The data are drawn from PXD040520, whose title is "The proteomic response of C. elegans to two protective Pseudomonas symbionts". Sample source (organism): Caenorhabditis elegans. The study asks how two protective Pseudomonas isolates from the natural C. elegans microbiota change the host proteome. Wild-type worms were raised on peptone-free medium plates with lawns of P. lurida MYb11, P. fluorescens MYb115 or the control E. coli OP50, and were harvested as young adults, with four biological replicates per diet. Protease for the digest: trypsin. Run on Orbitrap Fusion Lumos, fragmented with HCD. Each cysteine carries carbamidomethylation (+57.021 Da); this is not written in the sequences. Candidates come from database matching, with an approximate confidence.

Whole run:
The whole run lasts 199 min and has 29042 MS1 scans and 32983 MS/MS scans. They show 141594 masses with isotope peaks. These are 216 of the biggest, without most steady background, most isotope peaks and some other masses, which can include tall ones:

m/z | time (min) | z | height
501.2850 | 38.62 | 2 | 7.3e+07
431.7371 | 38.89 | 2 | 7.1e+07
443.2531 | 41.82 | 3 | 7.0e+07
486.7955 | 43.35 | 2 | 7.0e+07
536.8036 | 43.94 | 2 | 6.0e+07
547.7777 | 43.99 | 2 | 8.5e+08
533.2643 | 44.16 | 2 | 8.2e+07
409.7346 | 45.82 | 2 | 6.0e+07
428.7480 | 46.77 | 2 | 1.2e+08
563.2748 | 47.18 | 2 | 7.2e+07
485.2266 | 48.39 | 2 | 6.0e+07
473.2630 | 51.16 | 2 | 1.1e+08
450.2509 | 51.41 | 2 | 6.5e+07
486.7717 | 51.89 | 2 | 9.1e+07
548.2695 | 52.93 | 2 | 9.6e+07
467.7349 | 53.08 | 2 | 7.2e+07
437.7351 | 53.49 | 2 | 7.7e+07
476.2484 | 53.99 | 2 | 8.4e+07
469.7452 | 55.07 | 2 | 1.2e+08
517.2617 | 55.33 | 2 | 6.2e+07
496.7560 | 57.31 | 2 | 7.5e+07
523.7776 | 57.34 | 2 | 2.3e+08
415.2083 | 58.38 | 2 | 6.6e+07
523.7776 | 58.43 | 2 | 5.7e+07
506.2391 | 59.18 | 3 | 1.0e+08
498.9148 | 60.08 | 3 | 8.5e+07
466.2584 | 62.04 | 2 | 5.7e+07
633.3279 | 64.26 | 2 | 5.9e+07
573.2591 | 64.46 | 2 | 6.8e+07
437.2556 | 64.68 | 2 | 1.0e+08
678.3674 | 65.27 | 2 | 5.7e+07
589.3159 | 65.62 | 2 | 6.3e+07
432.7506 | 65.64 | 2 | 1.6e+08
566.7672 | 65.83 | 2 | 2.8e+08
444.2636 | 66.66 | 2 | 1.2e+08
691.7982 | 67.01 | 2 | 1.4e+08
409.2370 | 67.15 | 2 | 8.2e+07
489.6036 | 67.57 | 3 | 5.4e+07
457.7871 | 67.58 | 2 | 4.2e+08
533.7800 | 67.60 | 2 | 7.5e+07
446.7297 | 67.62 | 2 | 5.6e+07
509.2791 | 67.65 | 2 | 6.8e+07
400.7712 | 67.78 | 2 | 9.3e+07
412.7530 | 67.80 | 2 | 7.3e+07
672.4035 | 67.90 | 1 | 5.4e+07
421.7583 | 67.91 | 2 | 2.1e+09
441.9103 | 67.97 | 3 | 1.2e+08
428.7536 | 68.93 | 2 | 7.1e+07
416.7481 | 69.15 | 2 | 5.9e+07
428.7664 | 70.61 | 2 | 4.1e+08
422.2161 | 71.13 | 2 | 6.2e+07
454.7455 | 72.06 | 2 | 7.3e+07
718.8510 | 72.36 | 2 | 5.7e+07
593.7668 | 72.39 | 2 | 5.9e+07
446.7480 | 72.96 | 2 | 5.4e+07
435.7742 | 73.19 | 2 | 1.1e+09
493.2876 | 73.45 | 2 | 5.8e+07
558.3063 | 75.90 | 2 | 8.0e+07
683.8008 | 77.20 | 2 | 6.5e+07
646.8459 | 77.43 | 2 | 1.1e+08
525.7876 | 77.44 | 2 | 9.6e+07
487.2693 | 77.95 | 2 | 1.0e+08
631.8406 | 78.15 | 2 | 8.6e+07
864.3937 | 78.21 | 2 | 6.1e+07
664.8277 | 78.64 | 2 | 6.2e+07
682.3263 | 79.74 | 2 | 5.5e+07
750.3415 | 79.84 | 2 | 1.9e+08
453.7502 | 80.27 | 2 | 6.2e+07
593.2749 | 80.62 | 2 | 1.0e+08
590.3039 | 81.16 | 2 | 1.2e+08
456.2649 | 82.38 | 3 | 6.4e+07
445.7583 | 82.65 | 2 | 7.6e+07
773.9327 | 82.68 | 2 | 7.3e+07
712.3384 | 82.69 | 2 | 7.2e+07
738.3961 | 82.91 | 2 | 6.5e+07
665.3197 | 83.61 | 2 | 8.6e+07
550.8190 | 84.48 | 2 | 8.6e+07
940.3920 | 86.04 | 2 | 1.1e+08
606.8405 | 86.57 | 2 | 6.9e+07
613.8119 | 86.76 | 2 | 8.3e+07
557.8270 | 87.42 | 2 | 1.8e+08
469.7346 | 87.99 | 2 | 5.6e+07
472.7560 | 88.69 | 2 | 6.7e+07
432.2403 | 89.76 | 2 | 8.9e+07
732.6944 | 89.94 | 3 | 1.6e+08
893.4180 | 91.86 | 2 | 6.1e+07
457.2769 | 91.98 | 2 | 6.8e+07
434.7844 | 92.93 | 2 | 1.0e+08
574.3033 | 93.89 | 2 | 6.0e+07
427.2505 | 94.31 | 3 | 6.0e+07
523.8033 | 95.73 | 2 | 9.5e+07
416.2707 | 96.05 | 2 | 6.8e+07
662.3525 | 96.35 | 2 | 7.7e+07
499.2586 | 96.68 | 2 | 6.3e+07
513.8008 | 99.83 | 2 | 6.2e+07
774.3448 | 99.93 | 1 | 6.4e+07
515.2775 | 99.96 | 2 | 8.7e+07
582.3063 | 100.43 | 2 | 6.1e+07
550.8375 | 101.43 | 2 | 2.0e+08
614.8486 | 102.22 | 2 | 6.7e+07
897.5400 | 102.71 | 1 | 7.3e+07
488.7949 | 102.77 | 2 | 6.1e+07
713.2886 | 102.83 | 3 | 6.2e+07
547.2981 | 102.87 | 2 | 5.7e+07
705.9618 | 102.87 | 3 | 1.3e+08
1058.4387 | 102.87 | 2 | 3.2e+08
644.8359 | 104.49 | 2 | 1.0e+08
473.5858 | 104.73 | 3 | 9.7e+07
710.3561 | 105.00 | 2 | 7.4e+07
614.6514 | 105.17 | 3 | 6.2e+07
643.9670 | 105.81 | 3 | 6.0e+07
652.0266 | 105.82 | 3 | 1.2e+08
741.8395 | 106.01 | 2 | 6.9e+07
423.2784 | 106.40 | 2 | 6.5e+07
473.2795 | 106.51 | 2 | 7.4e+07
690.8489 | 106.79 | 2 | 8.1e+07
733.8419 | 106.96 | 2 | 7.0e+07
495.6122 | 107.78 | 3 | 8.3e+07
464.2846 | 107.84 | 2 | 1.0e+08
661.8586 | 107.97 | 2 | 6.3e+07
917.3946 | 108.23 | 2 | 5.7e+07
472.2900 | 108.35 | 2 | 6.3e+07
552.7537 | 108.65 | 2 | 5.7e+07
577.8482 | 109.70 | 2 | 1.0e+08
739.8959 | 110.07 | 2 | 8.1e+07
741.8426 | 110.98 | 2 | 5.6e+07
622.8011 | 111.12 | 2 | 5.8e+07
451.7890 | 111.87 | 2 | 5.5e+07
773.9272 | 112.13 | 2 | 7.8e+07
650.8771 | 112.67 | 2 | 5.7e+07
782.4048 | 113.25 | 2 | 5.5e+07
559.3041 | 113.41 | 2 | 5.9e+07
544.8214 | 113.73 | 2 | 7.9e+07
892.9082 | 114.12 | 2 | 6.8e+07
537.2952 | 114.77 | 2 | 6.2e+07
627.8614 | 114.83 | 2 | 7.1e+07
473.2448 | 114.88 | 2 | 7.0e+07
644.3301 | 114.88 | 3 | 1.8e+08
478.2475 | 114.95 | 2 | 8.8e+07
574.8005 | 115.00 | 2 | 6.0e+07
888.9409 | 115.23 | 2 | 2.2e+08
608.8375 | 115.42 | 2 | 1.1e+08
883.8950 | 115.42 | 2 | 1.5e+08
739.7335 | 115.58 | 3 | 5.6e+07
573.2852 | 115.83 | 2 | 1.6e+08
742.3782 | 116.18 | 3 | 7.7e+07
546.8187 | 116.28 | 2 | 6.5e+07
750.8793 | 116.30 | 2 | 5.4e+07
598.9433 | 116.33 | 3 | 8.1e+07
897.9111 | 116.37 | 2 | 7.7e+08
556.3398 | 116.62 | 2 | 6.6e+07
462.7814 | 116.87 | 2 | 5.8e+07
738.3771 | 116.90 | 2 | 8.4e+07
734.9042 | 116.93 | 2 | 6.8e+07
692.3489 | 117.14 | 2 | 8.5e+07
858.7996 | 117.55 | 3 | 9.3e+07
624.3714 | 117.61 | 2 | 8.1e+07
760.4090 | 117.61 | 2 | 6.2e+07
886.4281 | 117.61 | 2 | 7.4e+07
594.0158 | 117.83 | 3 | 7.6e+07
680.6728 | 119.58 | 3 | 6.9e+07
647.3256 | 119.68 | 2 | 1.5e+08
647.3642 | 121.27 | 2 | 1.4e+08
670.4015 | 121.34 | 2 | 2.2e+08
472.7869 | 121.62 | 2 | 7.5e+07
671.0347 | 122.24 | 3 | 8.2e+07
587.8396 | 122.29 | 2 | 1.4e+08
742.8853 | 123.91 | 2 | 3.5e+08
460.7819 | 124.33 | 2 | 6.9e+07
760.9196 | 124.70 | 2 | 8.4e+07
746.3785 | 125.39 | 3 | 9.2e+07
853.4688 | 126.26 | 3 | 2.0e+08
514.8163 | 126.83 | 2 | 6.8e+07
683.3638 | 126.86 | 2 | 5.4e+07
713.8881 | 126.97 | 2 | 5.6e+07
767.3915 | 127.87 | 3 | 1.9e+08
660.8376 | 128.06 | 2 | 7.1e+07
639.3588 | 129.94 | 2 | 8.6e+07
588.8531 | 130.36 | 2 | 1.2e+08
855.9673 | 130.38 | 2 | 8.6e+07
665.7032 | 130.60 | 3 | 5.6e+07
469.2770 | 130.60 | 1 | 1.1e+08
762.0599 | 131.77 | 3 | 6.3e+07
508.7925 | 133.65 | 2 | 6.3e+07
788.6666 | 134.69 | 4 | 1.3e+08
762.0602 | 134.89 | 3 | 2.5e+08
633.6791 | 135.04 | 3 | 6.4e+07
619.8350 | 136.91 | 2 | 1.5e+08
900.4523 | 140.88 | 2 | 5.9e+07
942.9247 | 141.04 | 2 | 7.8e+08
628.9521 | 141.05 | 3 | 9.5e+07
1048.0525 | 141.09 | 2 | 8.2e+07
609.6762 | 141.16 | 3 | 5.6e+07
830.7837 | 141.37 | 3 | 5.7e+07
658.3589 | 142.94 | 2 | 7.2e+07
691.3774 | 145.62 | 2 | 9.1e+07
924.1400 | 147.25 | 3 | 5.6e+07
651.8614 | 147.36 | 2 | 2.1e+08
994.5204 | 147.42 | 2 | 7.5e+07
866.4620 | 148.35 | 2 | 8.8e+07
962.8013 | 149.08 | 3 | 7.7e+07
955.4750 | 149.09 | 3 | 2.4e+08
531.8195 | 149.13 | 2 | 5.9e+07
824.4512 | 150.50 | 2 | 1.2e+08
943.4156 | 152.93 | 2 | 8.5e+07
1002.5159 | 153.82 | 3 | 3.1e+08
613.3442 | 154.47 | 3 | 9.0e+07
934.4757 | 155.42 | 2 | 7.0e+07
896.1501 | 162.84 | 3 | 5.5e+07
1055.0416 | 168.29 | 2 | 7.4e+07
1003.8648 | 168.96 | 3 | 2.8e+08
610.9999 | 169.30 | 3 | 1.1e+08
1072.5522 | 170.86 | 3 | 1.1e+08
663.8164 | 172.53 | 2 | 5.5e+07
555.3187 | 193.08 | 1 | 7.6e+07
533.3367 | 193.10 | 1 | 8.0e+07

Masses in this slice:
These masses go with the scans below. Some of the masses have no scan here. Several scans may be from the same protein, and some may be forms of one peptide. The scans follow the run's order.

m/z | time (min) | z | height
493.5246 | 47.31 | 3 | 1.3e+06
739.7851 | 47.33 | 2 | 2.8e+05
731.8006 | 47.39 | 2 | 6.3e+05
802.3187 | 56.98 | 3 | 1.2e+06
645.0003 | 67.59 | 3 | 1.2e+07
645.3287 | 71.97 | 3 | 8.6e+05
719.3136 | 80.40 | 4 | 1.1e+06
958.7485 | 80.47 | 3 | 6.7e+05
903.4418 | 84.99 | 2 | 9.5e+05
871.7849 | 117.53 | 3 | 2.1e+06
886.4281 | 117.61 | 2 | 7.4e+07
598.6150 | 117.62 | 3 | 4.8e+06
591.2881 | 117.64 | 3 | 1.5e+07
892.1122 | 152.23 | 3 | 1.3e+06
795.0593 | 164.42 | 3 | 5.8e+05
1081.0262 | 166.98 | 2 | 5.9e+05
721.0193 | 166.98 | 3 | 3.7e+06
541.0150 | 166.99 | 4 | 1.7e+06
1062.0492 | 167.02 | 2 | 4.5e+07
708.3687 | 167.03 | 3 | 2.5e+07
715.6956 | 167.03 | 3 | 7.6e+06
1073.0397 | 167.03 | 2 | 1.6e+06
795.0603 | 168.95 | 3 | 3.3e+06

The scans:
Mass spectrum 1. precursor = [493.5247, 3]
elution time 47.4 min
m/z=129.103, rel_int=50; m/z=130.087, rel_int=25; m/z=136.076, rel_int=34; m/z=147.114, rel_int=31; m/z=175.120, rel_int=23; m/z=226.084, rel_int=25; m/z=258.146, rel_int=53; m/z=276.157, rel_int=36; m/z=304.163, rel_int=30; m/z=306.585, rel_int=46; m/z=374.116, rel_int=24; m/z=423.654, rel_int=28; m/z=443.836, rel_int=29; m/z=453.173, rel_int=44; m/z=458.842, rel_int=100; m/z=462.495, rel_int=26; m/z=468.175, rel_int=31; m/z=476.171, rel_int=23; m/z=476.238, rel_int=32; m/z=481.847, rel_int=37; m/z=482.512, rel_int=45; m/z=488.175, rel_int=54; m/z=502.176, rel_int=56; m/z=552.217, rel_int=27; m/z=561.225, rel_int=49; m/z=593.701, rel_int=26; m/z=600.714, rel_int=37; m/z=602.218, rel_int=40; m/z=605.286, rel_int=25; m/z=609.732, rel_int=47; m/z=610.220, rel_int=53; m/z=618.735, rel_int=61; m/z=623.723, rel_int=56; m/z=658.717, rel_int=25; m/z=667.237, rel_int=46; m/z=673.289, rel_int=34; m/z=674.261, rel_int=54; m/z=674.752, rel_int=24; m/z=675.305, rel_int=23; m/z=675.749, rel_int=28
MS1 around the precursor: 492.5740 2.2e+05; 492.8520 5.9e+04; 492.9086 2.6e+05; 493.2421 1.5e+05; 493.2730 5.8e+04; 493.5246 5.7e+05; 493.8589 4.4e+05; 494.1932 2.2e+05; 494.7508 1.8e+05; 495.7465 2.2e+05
Sequences that fit:
* NQDSEYVEAEEK, carrying a calcium ion in place of two protons (+37.947 Da) at an undetermined site - 0.90
Source protein: Vitellogenin-5 (vit-5, P06125) (or a close relative)
Ion assignments: 147.114 is y1, 276.157 is y2, 476.238 is y4, 605.286 is y5, 561.225 is y9^2+, 618.735 is y10^2+, 129.103 is y1-18, 130.087 is y1-17, 258.146 is y2-18, 552.217 is y9-18^2+, 609.732 is y10-18^2+, 610.220 is y10-17^2+, 226.084 is b2-17, 136.076 is immonium Y

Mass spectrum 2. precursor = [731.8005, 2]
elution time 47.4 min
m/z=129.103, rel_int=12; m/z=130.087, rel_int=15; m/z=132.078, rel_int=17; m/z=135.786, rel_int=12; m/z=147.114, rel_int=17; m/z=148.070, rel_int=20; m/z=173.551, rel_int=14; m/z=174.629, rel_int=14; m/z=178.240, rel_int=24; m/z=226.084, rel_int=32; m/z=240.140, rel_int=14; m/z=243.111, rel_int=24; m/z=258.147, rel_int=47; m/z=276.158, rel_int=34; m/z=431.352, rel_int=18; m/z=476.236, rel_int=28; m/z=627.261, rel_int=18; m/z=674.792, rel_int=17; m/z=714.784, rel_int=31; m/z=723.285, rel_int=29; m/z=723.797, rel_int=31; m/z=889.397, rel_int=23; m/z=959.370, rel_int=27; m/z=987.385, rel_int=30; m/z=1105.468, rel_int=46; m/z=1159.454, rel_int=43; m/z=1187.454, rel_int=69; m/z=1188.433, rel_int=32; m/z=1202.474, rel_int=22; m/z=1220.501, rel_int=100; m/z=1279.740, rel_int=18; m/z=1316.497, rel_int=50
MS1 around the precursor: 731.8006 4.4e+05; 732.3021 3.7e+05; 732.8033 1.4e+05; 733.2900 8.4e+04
Compared with scan 1, the neutral mass is about 15.97 Da lighter. The peaks in common include that scan's y1, y2 and y4.
Sequences that fit:
* NQDSEYVEAEEK, carrying a sodium ion in place of a proton (+21.982 Da) at an undetermined site - 0.90
Source protein: Vitellogenin-5 (vit-5, P06125) (or a close relative)
Ion assignments: 147.114 is y1, 276.158 is y2, 476.236 is y4, 627.261 is y5, 889.397 is y7, 1105.468 is y9, 1220.501 is y10, 674.792 is y11^2+, 243.111 is b2, 987.385 is b8, 1187.454 is b10, 1316.497 is b11, 129.103 is y1-18, 130.087 is y1-17, 258.147 is y2-18, 1202.474 is y10-18, 226.084 is b2-17, 1159.454 is a10, 723.285 is precursor-17^2+

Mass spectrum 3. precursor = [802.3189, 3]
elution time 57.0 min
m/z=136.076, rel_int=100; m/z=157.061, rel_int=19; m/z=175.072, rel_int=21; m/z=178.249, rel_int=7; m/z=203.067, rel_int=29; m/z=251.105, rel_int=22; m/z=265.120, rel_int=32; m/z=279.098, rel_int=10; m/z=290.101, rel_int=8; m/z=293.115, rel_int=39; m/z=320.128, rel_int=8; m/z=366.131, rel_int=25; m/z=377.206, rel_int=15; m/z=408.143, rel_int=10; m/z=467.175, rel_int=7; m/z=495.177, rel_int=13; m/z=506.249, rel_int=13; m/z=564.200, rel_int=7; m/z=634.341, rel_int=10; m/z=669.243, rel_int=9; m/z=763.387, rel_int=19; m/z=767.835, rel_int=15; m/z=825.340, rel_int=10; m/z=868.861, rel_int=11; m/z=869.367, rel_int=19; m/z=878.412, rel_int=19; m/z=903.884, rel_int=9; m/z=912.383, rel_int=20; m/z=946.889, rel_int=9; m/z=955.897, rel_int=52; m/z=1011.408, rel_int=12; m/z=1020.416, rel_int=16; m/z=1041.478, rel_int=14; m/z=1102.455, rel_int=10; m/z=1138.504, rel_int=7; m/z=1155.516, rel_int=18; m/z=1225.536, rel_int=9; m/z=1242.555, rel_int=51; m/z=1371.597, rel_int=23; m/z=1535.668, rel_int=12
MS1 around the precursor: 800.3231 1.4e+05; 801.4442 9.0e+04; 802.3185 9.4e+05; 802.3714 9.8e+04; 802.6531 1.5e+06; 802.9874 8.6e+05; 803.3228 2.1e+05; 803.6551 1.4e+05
Sequences that fit:
* SDYESSSDYESNYDEKETEK - 0.99
Source protein: Vitellogenin-5 (vit-5, P06125) (or a close relative)
Ion assignments: 377.206 is y3, 506.249 is y4, 634.341 is y5, 763.387 is y6, 878.412 is y7, 1041.478 is y8, 1155.516 is y9, 1242.555 is y10, 1371.597 is y11, 767.835 is y12^2+, 825.340 is y13^2+, 868.861 is y14^2+, 912.383 is y15^2+, 955.897 is y16^2+, 1020.416 is y17^2+, 203.067 is b2, 366.131 is b3, 495.177 is b4, 669.243 is b6, 1138.504 is y9-17, 1225.536 is y10-17, 946.889 is y16-18^2+, 1011.408 is y17-18^2+, 564.200 is b5-18, 175.072 is a2, 251.105 is int(DY-28), 265.120 is int(YE-28), 279.098 is int(DY), 290.101 is int(SSD), 293.115 is int(YE), 408.143 is int(DYE), 136.076 is immonium Y, 869.367 is y14^2+ isotope

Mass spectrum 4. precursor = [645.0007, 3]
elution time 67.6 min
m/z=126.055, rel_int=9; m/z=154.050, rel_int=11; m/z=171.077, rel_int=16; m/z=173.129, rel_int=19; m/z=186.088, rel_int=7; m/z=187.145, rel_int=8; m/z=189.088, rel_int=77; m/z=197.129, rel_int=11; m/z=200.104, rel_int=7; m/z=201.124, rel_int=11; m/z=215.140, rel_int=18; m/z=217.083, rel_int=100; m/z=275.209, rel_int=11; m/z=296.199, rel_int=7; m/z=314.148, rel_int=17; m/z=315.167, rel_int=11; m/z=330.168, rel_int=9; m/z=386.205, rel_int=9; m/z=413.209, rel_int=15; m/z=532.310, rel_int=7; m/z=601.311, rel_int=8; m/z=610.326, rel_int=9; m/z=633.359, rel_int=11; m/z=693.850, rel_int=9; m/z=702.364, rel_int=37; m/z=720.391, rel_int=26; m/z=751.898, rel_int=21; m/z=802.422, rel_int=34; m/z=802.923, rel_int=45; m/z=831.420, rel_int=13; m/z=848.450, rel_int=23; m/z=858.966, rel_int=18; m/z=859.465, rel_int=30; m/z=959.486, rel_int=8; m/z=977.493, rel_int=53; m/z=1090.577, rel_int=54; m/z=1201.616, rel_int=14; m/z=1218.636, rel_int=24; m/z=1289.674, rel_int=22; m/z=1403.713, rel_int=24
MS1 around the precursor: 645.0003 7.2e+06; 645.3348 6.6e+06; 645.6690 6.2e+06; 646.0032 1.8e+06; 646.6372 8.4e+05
Sequences that fit:
* SEITVNAQLEQSTEQKK - 0.99
Source protein: Vitellogenin-5 (vit-5, P06125)
Ion assignments: 275.209 is y2, 532.310 is y4, 633.359 is y5, 720.391 is y6, 848.450 is y7, 977.493 is y8, 1090.577 is y9, 1218.636 is y10, 1289.674 is y11, 1403.713 is y12, 702.364 is y12^2+, 751.898 is y13^2+, 802.422 is y14^2+, 858.966 is y15^2+, 217.083 is b2, 330.168 is b3, 831.420 is y7-17, 959.486 is y8-18, 1201.616 is y10-17, 601.311 is y10-17^2+, 693.850 is y12-17^2+, 413.209 is b4-18, 189.088 is a2, 173.129 is int(TV-28), 186.088 is int(NA), 187.145 is int(IT-28), 197.129 is int(IT-18), 200.104 is int(AQ), 201.124 is int(TV), 215.140 is int(IT), 314.148 is int(NAQ), 315.167 is int(TVN), 386.205 is int(EQK), 802.923 is y14^2+ isotope, 859.465 is y15^2+ isotope

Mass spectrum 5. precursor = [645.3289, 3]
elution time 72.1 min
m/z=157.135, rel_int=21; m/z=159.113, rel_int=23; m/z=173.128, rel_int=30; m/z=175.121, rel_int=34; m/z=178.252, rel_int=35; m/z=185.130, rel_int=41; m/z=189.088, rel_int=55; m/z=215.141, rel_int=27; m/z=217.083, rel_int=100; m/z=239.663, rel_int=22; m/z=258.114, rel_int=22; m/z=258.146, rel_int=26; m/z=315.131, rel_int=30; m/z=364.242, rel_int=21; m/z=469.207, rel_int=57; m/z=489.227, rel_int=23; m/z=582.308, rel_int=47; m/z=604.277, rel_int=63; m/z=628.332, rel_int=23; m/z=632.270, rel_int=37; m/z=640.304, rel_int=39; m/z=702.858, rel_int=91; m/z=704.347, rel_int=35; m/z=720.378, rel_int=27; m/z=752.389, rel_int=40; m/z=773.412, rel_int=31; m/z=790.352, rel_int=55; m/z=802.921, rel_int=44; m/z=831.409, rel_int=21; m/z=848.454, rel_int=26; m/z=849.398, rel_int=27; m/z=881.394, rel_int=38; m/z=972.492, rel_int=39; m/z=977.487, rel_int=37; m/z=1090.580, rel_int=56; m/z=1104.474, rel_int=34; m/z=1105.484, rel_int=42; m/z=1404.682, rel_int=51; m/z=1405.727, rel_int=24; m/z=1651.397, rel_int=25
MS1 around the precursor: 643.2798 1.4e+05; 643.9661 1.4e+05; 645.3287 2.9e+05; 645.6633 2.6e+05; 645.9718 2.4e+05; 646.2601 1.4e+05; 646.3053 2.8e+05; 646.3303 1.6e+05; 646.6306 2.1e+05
Against scan 4, the neutral mass is about 0.98 Da heavier. The peaks in common include scan 4's b2, y6, y7, y8 and y9. Shifted by that mass, divided by the ion's charge: scan 4's y12 to 1404.682, y12^2+ to 702.858, y13^2+ to 752.389, y14^2+ to 802.921.
Sequences that fit:
* SEITVN[+0.9840]AQLEQSTEQKK - 0.90
* SEITVNAQ[+0.9840]LEQSTEQKK - 0.05
Source protein: Vitellogenin-5 (vit-5, P06125)
Ion assignments for the leading candidate: 720.378 is y6, 848.454 is y7, 977.487 is y8, 1090.580 is y9, 1404.682 is y12, 702.858 is y12^2+, 752.389 is y13^2+, 802.921 is y14^2+, 217.083 is b2, 258.146 is y4-17^2+, 831.409 is y7-17, 189.088 is a2, 315.131 is int(N[+0.9840]AQ)

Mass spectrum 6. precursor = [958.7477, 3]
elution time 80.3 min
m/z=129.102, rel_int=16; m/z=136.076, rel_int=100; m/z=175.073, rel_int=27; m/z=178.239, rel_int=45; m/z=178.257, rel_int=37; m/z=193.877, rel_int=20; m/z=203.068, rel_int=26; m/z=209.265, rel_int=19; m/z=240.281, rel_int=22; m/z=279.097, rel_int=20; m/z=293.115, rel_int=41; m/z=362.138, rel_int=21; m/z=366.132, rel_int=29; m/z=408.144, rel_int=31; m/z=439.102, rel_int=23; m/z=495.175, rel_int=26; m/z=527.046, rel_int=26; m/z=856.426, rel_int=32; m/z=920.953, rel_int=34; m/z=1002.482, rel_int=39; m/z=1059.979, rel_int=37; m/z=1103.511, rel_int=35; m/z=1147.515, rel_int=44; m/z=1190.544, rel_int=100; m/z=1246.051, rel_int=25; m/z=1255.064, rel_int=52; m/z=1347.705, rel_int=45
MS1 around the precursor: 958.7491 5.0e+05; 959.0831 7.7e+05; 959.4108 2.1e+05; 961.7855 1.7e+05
Compared with scan 3, the neutral mass is about 469.29 Da heavier. Shared peaks include that scan's b2, b3 and b4. Moved by the same mass, divided by the ion's charge: scan 3's y7 to 1347.705 (y11 here), y12^2+ to 1002.482 (y16^2+ here), y14^2+ to 1103.511 (y18^2+ here), y16^2+ to 1190.544 (y20^2+ here), y17^2+ to 1255.064 (y21^2+ here).
Sequences that fit:
* SDYESSSDYESNYDEKETEKELVK - 0.90
Source protein: Vitellogenin-5 (vit-5, P06125) (or a close relative)
Ion assignments: 1347.705 is y11, 856.426 is y14^2+, 920.953 is y15^2+, 1002.482 is y16^2+, 1103.511 is y18^2+, 1190.544 is y20^2+, 1255.064 is y21^2+, 203.068 is b2, 366.132 is b3, 495.175 is b4, 129.102 is y1-18, 1246.051 is y21-18^2+, 175.073 is a2, 279.097 is int(DY), 293.115 is int(YE), 408.144 is int(DYE), 136.076 is immonium Y

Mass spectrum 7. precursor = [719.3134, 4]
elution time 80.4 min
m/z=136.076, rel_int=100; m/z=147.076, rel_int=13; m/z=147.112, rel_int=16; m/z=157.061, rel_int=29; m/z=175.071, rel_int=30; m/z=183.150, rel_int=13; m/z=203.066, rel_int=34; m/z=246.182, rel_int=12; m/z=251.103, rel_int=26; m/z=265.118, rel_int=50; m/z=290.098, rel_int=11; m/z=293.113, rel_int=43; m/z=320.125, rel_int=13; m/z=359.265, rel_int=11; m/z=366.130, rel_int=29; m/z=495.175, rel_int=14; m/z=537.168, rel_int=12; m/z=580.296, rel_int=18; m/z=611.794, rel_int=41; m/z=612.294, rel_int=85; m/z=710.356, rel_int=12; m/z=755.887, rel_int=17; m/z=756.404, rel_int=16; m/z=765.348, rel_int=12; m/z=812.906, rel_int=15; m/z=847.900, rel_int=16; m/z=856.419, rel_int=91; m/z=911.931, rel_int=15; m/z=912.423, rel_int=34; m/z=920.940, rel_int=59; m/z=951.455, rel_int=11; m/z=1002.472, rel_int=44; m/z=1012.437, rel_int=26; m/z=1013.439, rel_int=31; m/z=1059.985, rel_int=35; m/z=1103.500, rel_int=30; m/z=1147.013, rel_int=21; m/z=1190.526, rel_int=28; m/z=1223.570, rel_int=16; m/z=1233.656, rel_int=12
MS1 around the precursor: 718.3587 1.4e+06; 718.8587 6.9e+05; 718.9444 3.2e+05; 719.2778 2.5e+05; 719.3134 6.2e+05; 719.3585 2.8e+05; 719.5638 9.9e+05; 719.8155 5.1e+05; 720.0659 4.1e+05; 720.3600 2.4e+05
Same neutral mass as scan 6, in a different charge state and at about the same time. Recurring here: scan 6's b2, b3, b4, y14^2+, y15^2+, y16^2+, y18^2+ and y20^2+.
Sequences that fit:
* SDYESSSDYESNYDEKETEKELVK - 0.99
Source protein: Vitellogenin-5 (vit-5, P06125) (or a close relative)
Ion assignments: 147.112 is y1, 246.182 is y2, 359.265 is y3, 755.887 is y12^2+, 812.906 is y13^2+, 856.419 is y14^2+, 920.940 is y15^2+, 1002.472 is y16^2+, 1059.985 is y17^2+, 1103.500 is y18^2+, 1147.013 is y19^2+, 1190.526 is y20^2+, 203.066 is b2, 366.130 is b3, 495.175 is b4, 847.900 is y14-17^2+, 911.931 is y15-18^2+, 912.423 is y15-17^2+, 175.071 is a2, 265.118 is int(YE-28), 290.098 is int(SSD), 293.113 is int(YE), 136.076 is immonium Y

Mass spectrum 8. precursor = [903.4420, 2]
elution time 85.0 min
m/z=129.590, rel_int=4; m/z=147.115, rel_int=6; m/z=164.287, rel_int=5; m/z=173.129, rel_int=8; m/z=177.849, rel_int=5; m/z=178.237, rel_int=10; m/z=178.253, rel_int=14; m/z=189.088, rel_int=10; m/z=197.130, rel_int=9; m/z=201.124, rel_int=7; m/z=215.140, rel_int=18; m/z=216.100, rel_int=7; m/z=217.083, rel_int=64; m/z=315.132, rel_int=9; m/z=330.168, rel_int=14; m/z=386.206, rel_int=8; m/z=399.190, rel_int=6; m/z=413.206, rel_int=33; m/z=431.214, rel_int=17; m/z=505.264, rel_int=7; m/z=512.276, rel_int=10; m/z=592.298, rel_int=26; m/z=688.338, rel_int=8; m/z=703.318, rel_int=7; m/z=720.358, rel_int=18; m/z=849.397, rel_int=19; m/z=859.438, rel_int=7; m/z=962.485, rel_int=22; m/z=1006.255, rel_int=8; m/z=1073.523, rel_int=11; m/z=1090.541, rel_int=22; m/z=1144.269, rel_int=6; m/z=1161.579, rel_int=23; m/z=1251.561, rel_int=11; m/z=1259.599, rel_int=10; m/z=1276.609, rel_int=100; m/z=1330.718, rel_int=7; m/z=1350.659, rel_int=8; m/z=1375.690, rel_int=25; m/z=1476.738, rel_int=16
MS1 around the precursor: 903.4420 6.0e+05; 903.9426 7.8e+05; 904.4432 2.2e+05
Compared with scan 5, this peptide measures about 128.10 Da lighter. The peaks in common include that scan's b2. Shifted by that mass: that scan's y6 to 592.298 (y5 here), y7 to 720.358 (y6 here), y8 to 849.397 (y7 here), y9 to 962.485 (y8 here), y12 to 1276.609 (y11 here).
Sequences that fit:
* SEITVN[+0.9840]AQLEQSTEQK - 0.99
Source protein: Vitellogenin-5 (vit-5, P06125)
Ion assignments: 147.115 is y1, 505.264 is y4, 592.298 is y5, 720.358 is y6, 849.397 is y7, 962.485 is y8, 1090.541 is y9, 1161.579 is y10, 1276.609 is y11, 1375.690 is y12, 688.338 is y12^2+, 1476.738 is y13, 217.083 is b2, 330.168 is b3, 431.214 is b4, 386.206 is y3-18, 703.318 is y6-17, 1073.523 is y9-17, 1259.599 is y11-17, 413.206 is b4-18, 512.276 is b5-18, 189.088 is a2, 173.129 is int(TV-28), 197.130 is int(IT-18), 201.124 is int(TV), 215.140 is int(IT), 216.100 is int(QS), 315.132 is int(N[+0.9840]AQ)

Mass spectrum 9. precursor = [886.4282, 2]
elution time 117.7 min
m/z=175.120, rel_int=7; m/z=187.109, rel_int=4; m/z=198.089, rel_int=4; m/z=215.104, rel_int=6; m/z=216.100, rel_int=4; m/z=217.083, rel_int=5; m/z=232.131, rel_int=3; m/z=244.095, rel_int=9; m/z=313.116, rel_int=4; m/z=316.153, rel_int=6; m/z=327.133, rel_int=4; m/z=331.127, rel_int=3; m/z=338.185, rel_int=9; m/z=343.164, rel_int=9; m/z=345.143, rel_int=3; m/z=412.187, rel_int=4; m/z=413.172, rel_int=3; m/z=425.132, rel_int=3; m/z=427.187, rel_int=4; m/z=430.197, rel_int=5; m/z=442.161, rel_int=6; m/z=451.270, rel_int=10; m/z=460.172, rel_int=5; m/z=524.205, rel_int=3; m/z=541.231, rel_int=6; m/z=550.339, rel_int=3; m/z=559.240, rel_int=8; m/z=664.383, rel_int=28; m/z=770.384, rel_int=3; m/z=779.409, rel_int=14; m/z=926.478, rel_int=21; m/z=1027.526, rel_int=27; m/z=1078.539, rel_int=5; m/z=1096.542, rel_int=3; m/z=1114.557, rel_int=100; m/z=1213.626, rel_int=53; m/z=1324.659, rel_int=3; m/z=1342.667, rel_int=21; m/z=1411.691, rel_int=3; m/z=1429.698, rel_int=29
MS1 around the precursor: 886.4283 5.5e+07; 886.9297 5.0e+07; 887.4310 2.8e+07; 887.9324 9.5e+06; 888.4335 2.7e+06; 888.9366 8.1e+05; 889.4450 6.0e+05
Sequences that fit:
* VDQSEVSTFDNVIYR - 0.99
Source protein: Vitellogenin-5 (vit-5, P06125) (or a close relative)
Ion assignments: 175.120 is y1, 338.185 is y2, 451.270 is y3, 550.339 is y4, 664.383 is y5, 779.409 is y6, 926.478 is y7, 1027.526 is y8, 1114.557 is y9, 1213.626 is y10, 1342.667 is y11, 1429.698 is y12, 215.104 is b2, 343.164 is b3, 430.197 is b4, 559.240 is b5, 1096.542 is y9-18, 1324.659 is y11-18, 1411.691 is y12-18, 770.384 is y13-18^2+, 412.187 is b4-18, 413.172 is b4-17, 541.231 is b5-18, 187.109 is a2, 198.089 is int(QS-18), 216.100 is int(QS), 217.083 is int(SE), 244.095 is int(DQ), 313.116 is int(DQS-18), 316.153 is int(SEV), 327.133 is int(QSE-18), 331.127 is int(DQS), 345.143 is int(QSE), 460.172 is int(DQSE)

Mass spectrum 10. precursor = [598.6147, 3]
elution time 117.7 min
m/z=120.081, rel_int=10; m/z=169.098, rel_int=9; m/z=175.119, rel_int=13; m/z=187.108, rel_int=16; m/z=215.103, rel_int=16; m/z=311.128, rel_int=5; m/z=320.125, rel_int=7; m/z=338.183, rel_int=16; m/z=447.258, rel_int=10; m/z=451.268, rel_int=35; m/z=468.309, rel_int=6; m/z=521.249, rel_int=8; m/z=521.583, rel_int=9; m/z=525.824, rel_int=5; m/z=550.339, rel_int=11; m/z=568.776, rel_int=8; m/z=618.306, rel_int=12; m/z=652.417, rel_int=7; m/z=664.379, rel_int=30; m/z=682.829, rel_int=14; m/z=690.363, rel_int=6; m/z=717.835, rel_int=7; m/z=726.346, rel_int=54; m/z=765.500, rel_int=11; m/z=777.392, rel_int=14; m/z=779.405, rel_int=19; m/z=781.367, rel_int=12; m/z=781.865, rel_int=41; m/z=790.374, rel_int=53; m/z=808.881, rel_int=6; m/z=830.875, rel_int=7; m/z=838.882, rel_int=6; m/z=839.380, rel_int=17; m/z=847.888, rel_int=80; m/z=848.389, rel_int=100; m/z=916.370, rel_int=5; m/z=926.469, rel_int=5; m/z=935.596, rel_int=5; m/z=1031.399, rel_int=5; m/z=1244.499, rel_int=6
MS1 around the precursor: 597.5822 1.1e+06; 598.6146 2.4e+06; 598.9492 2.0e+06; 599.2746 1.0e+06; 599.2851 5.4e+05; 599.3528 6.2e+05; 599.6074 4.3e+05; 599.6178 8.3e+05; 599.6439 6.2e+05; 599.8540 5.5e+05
Sequences that fit: unknown

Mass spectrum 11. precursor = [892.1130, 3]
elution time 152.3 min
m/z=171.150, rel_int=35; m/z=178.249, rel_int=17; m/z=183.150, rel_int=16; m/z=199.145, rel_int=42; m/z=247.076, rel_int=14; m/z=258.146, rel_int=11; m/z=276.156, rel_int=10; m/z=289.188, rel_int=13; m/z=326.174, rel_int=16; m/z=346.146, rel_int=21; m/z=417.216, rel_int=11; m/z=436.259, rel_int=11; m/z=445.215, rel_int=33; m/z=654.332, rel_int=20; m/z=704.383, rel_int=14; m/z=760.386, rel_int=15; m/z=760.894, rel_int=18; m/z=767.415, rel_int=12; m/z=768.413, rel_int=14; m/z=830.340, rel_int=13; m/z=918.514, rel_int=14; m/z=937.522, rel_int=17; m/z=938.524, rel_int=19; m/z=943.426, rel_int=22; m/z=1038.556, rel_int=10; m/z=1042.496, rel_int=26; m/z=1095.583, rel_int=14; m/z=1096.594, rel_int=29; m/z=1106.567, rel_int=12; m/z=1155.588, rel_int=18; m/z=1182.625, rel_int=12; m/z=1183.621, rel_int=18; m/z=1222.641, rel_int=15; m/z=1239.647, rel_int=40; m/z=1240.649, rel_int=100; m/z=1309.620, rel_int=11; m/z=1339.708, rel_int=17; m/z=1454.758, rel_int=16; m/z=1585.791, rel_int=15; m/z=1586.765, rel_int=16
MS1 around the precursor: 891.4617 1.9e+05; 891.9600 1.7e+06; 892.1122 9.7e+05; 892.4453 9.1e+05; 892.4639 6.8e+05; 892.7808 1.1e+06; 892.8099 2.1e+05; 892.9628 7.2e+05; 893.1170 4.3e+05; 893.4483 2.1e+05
Sequences that fit:
* YKEMDYIVLPIDM[+15.9949]ETIDTLVEK - 0.90
Source protein: Vitellogenin-5 (vit-5, P06125)
Ion assignments: 276.156 is y2, 704.383 is y6, 918.514 is y8, 1309.620 is y11, 760.386 is y13^2+, 830.340 is b6, 943.426 is b7, 1042.496 is b8, 1155.588 is b9, 258.146 is y2-18, 760.894 is y13^2+ isotope
Likely also present: VVMDVGSGTGILSMFAAK (2+), giving 199.145 is b2, 289.188 is y3, 436.259 is y4, 445.215 is b4, 654.332 is y6, 767.415 is y7, 937.522 is y9, 1095.583 is y11, 1182.625 is y12, 1239.647 is y13

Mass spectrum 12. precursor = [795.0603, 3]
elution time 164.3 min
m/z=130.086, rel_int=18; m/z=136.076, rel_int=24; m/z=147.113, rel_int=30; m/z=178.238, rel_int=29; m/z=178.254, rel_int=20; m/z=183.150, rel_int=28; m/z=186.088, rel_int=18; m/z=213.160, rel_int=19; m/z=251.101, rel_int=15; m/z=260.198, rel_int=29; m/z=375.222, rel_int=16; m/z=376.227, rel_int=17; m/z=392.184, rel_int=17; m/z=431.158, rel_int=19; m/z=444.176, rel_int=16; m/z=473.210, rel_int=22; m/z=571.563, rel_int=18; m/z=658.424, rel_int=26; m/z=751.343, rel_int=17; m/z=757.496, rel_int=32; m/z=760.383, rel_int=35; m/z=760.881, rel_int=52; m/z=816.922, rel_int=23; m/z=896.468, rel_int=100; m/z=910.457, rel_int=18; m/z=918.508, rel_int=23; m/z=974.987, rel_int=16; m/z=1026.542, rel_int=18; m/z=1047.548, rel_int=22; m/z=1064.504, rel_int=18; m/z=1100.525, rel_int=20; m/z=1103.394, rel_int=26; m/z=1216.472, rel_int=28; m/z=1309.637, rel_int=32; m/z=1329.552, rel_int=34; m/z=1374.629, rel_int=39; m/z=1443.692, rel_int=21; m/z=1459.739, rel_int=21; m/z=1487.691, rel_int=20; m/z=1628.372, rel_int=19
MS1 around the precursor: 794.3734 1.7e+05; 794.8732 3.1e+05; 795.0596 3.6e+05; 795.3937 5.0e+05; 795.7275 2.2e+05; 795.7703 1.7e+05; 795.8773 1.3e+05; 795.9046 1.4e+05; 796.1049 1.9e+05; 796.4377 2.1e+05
Against scan 11, this peptide measures about 291.16 Da lighter. Shared peaks include scan 11's y8, y11 and y13^2+. Shifted by that mass: scan 11's b8 to 751.343 (b6 here).
Sequences that fit:
* EMDYIVLPIDM[+15.9949]ETIDTLVEK - 0.90
Source protein: Vitellogenin-5 (vit-5, P06125)
Ion assignments: 147.113 is y1, 375.222 is y3, 918.508 is y8, 1047.548 is y9, 1309.637 is y11, 760.383 is y13^2+, 816.922 is y14^2+, 751.343 is b6, 130.086 is y1-17, 392.184 is int(DYI), 473.210 is int(PIDM[+15.9949]), 136.076 is immonium Y, 760.881 is y13^2+ isotope

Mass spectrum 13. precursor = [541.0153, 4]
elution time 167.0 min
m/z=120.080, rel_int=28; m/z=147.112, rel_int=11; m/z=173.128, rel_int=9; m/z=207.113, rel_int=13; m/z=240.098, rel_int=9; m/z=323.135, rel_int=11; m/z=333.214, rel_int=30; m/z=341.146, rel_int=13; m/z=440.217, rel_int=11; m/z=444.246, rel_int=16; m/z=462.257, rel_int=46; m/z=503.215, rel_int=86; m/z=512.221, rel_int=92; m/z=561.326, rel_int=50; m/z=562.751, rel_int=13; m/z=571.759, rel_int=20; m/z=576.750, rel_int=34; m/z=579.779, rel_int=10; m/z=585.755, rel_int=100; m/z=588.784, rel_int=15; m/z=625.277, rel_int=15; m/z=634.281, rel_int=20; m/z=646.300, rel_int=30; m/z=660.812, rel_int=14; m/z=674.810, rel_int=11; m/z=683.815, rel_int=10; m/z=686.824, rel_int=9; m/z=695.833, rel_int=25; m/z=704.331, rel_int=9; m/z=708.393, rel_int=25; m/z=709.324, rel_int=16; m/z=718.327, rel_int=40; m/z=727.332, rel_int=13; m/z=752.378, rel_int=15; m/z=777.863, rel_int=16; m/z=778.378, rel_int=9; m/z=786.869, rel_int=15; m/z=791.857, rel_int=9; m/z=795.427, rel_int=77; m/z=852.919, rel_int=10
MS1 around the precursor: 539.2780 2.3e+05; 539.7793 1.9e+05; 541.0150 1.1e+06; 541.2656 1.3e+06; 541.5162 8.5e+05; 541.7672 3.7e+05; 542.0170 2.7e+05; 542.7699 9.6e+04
Sequences that fit:
* EQTVAELVDFPVSFVESVK and a calcium ion in place of two protons (+37.947 Da), position not fixed by the fragments - 0.90
Source protein: Vitellogenin-5 (vit-5, P06125)
Ion assignments: 147.112 is y1, 333.214 is y3, 462.257 is y4, 561.326 is y5, 708.393 is y6, 795.427 is y7, 646.300 is y11^2+, 695.833 is y12^2+, 752.378 is y13^2+, 444.246 is y4-18, 686.824 is y12-18^2+, 240.098 is b2-18, 341.146 is b3-18, 440.217 is b4-18, 120.080 is immonium F

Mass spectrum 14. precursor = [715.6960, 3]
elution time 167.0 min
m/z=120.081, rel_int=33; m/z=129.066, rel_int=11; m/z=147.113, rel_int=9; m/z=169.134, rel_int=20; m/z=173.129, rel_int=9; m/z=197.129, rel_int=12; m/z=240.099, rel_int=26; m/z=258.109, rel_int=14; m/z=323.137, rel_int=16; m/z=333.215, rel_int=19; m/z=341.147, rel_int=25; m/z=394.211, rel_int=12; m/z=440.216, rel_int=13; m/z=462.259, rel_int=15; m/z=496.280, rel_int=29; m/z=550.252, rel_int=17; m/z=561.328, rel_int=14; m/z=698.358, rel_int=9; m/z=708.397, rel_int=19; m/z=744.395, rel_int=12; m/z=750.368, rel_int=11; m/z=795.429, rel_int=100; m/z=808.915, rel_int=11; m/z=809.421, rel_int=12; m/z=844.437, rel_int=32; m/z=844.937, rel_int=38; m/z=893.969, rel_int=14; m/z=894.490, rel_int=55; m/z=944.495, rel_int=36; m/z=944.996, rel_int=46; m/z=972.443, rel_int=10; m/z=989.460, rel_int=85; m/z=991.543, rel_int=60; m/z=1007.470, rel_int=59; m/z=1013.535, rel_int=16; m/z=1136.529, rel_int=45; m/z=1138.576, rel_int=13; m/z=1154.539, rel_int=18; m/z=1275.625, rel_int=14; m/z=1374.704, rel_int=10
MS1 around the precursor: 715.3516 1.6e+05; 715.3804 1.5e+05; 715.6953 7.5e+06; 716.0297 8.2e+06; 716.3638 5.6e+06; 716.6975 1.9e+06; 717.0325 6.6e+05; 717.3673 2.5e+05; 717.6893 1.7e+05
Relative to scan 13, this peptide measures about 15.97 Da lighter. The peaks in common include scan 13's y1, y3, y4, y5, y6 and y7. Moved by the same mass, divided by the ion's charge: scan 13's y13^2+ to 744.395.
Sequences that fit:
* EQTVAELVDFPVSFVESVK plus a sodium ion in place of a proton (+21.982 Da), site not determined - 0.90
Source protein: Vitellogenin-5 (vit-5, P06125)
Ion assignments: 147.113 is y1, 333.215 is y3, 462.259 is y4, 561.328 is y5, 708.397 is y6, 795.429 is y7, 894.490 is y8, 991.543 is y9, 496.280 is y9^2+, 1275.625 is y11, 1374.704 is y12, 744.395 is y13^2+, 808.915 is y14^2+, 844.437 is y15^2+, 893.969 is y16^2+, 944.495 is y17^2+, 258.109 is b2, 1007.470 is b9, 1154.539 is b10, 240.099 is b2-18, 341.147 is b3-18, 440.216 is b4-18, 989.460 is b9-18, 1136.529 is b10-18, 169.134 is int(PV-28), 197.129 is int(PV), 120.081 is immonium F, 809.421 is y14^2+ isotope, 844.937 is y15^2+ isotope, 944.996 is y17^2+ isotope

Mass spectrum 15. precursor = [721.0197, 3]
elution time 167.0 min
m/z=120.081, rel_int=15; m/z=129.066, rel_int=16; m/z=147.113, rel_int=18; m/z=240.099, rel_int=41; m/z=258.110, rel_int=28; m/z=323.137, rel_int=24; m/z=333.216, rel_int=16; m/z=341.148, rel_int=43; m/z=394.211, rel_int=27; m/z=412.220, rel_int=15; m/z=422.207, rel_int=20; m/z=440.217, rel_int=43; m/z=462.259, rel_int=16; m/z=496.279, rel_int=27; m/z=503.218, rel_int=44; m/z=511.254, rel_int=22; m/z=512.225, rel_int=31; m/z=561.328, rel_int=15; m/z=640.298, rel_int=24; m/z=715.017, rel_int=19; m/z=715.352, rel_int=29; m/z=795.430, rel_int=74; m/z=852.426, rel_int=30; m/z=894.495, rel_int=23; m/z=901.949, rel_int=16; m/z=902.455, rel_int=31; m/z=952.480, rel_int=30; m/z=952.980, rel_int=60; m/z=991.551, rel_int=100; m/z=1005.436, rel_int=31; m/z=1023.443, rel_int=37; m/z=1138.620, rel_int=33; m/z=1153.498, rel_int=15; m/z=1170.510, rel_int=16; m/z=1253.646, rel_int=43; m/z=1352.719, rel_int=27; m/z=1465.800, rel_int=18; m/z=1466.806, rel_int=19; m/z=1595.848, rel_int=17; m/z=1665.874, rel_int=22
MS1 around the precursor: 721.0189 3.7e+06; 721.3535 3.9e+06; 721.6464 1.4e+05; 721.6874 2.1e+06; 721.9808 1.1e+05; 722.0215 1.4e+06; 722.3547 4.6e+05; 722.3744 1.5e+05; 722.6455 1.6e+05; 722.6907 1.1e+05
Same neutral mass as scan 13, in a different charge state and at about the same time. A modification may sit on another residue here, which would move the fragments between the two sites. The peaks in common include that scan's y1, y3, y4, y5 and y7.
Sequences that fit:
* EQTVAELVDFPVSFVESVK and a potassium ion in place of a proton (+37.956 Da), position not fixed by the fragments - 0.90
Source protein: Vitellogenin-5 (vit-5, P06125)
Ion assignments: 147.113 is y1, 333.216 is y3, 462.259 is y4, 561.328 is y5, 795.430 is y7, 894.495 is y8, 991.551 is y9, 496.279 is y9^2+, 1138.620 is y10, 1253.646 is y11, 1352.719 is y12, 1465.800 is y13, 852.426 is y15^2+, 901.949 is y16^2+, 952.480 is y17^2+, 258.110 is b2, 1023.443 is b9, 1170.510 is b10, 240.099 is b2-18, 341.148 is b3-18, 440.217 is b4-18, 511.254 is b5-18, 1005.436 is b9-18, 1153.498 is b10-17, 715.017 is precursor-18^3+, 715.352 is precursor-17^3+, 120.081 is immonium F, 902.455 is y16^2+ isotope, 952.980 is y17^2+ isotope, 1466.806 is y13 isotope

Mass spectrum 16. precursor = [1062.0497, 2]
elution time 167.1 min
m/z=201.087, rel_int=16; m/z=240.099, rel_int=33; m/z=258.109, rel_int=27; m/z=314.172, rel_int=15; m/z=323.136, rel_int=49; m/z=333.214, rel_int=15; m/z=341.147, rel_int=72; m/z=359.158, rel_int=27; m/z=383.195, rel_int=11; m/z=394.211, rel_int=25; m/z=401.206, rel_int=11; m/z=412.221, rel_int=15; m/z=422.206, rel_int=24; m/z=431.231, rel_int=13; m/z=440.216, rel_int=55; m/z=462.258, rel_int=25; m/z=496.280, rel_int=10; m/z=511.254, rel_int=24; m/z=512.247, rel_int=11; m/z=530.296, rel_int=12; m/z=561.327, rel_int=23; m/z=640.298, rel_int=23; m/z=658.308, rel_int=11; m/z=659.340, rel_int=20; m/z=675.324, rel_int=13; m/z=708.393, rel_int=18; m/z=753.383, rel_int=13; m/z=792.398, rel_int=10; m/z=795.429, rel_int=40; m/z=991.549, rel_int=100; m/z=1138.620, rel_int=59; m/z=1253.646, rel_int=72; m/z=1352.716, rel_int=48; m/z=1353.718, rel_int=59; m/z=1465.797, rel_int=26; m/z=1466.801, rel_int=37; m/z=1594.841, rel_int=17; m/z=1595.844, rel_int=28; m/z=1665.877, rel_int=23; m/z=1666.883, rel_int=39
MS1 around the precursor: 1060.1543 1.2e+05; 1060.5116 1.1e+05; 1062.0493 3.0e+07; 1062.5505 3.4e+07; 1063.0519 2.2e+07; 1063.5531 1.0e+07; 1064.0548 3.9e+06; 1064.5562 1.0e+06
Relative to scan 14, the neutral mass is about 21.98 Da lighter. Shared peaks include scan 14's b2, y3, y4, y5, y6, y7, y9 and y9^2+. Shifted by that mass: that scan's y11 to 1253.646, y12 to 1352.716.
Sequences that fit:
* EQTVAELVDFPVSFVESVK - 0.99
Source protein: Vitellogenin-5 (vit-5, P06125)
Ion assignments: 333.214 is y3, 462.258 is y4, 561.327 is y5, 708.393 is y6, 795.429 is y7, 991.549 is y9, 496.280 is y9^2+, 1138.620 is y10, 1253.646 is y11, 1352.716 is y12, 1465.797 is y13, 1594.841 is y14, 1665.877 is y15, 258.109 is b2, 359.158 is b3, 658.308 is b6, 240.099 is b2-18, 341.147 is b3-18, 440.216 is b4-18, 511.254 is b5-18, 640.298 is b6-18, 753.383 is b7-18, 201.087 is int(AE), 314.172 is int(AEL), 401.206 is int(TVAE), 431.231 is int(FPVS), 530.296 is int(PVSFV), 659.340 is int(PVSFVE), 1353.718 is y12 isotope, 1466.801 is y13 isotope, 1595.844 is y14 isotope, 1666.883 is y15 isotope

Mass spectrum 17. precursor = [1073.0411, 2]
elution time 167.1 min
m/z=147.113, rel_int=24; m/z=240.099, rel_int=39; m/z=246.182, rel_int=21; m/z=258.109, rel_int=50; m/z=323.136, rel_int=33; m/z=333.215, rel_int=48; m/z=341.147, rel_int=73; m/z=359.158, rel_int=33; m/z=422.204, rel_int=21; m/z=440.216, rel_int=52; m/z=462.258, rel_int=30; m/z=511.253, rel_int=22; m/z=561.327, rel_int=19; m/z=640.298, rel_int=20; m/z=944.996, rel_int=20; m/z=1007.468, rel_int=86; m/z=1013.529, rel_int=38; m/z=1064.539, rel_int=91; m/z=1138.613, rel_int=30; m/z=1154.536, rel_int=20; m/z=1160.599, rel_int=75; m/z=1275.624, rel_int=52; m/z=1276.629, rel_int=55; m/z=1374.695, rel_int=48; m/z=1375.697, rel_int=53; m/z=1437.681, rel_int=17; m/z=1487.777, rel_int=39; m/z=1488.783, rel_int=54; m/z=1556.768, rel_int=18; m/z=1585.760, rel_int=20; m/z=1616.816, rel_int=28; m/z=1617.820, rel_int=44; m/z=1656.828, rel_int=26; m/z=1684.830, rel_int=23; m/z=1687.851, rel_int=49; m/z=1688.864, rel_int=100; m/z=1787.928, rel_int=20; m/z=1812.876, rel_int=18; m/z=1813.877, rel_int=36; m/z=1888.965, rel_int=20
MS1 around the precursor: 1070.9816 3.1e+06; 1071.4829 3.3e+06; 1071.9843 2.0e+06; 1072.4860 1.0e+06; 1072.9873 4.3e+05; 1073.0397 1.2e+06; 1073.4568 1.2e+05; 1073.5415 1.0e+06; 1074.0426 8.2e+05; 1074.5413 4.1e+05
Same neutral mass as scan 14, at another charge and at about the same time. Shared peaks include that scan's b9, b10, y1, y3, y4, y5, y11 and y12.
Sequences that fit:
* EQTVAELVDFPVSFVESVK, carrying a sodium ion in place of a proton (+21.982 Da) at an undetermined site - 0.90
Source protein: Vitellogenin-5 (vit-5, P06125)
Ion assignments: 147.113 is y1, 246.182 is y2, 333.215 is y3, 462.258 is y4, 561.327 is y5, 1138.613 is y10, 1275.624 is y11, 1374.695 is y12, 1487.777 is y13, 1616.816 is y14, 1687.851 is y15, 258.109 is b2, 359.158 is b3, 1007.468 is b9, 1154.536 is b10, 1437.681 is b13, 1812.876 is b16, 240.099 is b2-18, 341.147 is b3-18, 440.216 is b4-18, 511.253 is b5-18, 640.298 is b6-18, 1064.539 is precursor-17^2+, 1276.629 is y11 isotope, 1375.697 is y12 isotope, 1488.783 is y13 isotope, 1617.820 is y14 isotope, 1813.877 is b16 isotope

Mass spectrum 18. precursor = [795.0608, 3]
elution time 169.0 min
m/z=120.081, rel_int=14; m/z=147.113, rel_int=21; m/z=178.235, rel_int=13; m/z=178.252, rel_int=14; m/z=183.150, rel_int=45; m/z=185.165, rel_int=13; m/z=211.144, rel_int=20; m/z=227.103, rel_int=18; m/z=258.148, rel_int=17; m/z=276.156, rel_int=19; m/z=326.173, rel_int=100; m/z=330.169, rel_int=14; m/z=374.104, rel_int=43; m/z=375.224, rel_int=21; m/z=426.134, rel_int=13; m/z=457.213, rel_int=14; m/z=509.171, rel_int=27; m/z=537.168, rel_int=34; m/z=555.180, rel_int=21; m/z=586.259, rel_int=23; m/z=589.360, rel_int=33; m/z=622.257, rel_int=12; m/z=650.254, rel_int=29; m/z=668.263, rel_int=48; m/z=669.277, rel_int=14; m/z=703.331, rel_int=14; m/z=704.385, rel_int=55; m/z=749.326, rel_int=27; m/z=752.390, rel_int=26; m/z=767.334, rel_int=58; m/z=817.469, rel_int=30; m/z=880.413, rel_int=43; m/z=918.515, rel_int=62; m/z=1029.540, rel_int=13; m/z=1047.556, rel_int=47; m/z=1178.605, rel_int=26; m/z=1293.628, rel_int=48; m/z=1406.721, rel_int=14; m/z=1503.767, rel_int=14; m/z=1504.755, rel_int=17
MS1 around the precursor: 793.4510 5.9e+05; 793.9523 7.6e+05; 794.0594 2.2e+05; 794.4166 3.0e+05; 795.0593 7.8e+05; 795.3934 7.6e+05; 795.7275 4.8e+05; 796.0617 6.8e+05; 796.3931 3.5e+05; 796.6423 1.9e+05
The same precursor as scan 12, but 5 min later. A modification may sit on another residue here, which would move the fragments between the two sites. The peaks in common include scan 12's y1, y3, y8 and y9.
Sequences that fit:
* EM[+15.9949]DYIVLPIDMETIDTLVEK - 0.99
Source protein: Vitellogenin-5 (vit-5, P06125)
Ion assignments: 147.113 is y1, 276.156 is y2, 375.224 is y3, 589.360 is y5, 704.385 is y6, 817.469 is y7, 918.515 is y8, 1047.556 is y9, 1178.605 is y10, 1293.628 is y11, 1406.721 is y12, 1503.767 is y13, 752.390 is y13^2+, 555.180 is b4, 668.263 is b5, 767.334 is b6, 880.413 is b7, 258.148 is y2-18, 1029.540 is y9-18, 374.104 is b3-18, 537.168 is b4-18, 650.254 is b5-18, 703.331 is b6-64, 749.326 is b6-18, 183.150 is int(LP-28), 211.144 is int(LP), 326.173 is int(PID), 330.169 is int(TID), 426.134 is int(M[+15.9949]DY), 457.213 is int(PIDM), 586.259 is int(PIDME)

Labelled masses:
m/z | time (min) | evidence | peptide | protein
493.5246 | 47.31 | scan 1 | NQDSEYVEAEEK, carrying a calcium ion in place of two protons (+37.947 Da) at an undetermined site | vit-5 (or a close relative)
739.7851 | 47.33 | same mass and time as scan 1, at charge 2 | NQDSEYVEAEEK with a calcium ion in place of two protons (+37.947 Da) (unlocalised) | vit-5 (or a close relative)
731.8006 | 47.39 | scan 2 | NQDSEYVEAEEK plus a sodium ion in place of a proton (+21.982 Da), site not determined | vit-5 (or a close relative)
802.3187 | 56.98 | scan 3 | SDYESSSDYESNYDEKETEK | vit-5 (or a close relative)
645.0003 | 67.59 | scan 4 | SEITVNAQLEQSTEQKK | vit-5
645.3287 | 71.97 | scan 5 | SEITVN[+0.9840]AQLEQSTEQKK (site uncertain) | vit-5
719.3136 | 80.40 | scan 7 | SDYESSSDYESNYDEKETEKELVK | vit-5 (or a close relative)
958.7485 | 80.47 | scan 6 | SDYESSSDYESNYDEKETEKELVK | vit-5 (or a close relative)
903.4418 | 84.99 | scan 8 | SEITVN[+0.9840]AQLEQSTEQK | vit-5
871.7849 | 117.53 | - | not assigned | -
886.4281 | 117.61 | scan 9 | VDQSEVSTFDNVIYR | vit-5 (or a close relative)
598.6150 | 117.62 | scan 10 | not assigned | -
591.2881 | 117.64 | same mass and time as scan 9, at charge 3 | VDQSEVSTFDNVIYR | vit-5 (or a close relative)
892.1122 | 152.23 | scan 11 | YKEMDYIVLPIDM[+15.9949]ETIDTLVEK | vit-5
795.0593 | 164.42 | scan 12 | EMDYIVLPIDM[+15.9949]ETIDTLVEK | vit-5
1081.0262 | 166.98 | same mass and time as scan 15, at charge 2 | EQTVAELVDFPVSFVESVK with a potassium ion in place of a proton (+37.956 Da); the site is not settled | vit-5
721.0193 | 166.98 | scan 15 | EQTVAELVDFPVSFVESVK with a potassium ion in place of a proton (+37.956 Da) (unlocalised) | vit-5
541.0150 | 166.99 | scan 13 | EQTVAELVDFPVSFVESVK and a calcium ion in place of two protons (+37.947 Da), position not fixed by the fragments | vit-5
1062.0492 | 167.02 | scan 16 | EQTVAELVDFPVSFVESVK | vit-5
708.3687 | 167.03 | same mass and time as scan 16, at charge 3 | EQTVAELVDFPVSFVESVK | vit-5
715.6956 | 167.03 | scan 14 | EQTVAELVDFPVSFVESVK and a sodium ion in place of a proton (+21.982 Da), position not fixed by the fragments | vit-5
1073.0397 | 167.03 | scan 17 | EQTVAELVDFPVSFVESVK with a sodium ion in place of a proton (+21.982 Da) (unlocalised) | vit-5
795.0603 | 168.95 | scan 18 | EM[+15.9949]DYIVLPIDMETIDTLVEK | vit-5

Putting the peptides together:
- Scans 1, 2, 3, 4, 5, 6, 7, 8, 9, 11, 12, 13, 14, 15, 16, 17 and 18: 9 peptides of Vitellogenin-5 (vit-5, P06125). These scans cover residues 773-794, 949-960, 1165-1181, 1310-1324, 1498-1521 and 1577-1595 of its 1603 residues. 4 of the peptides could also come from a close relative.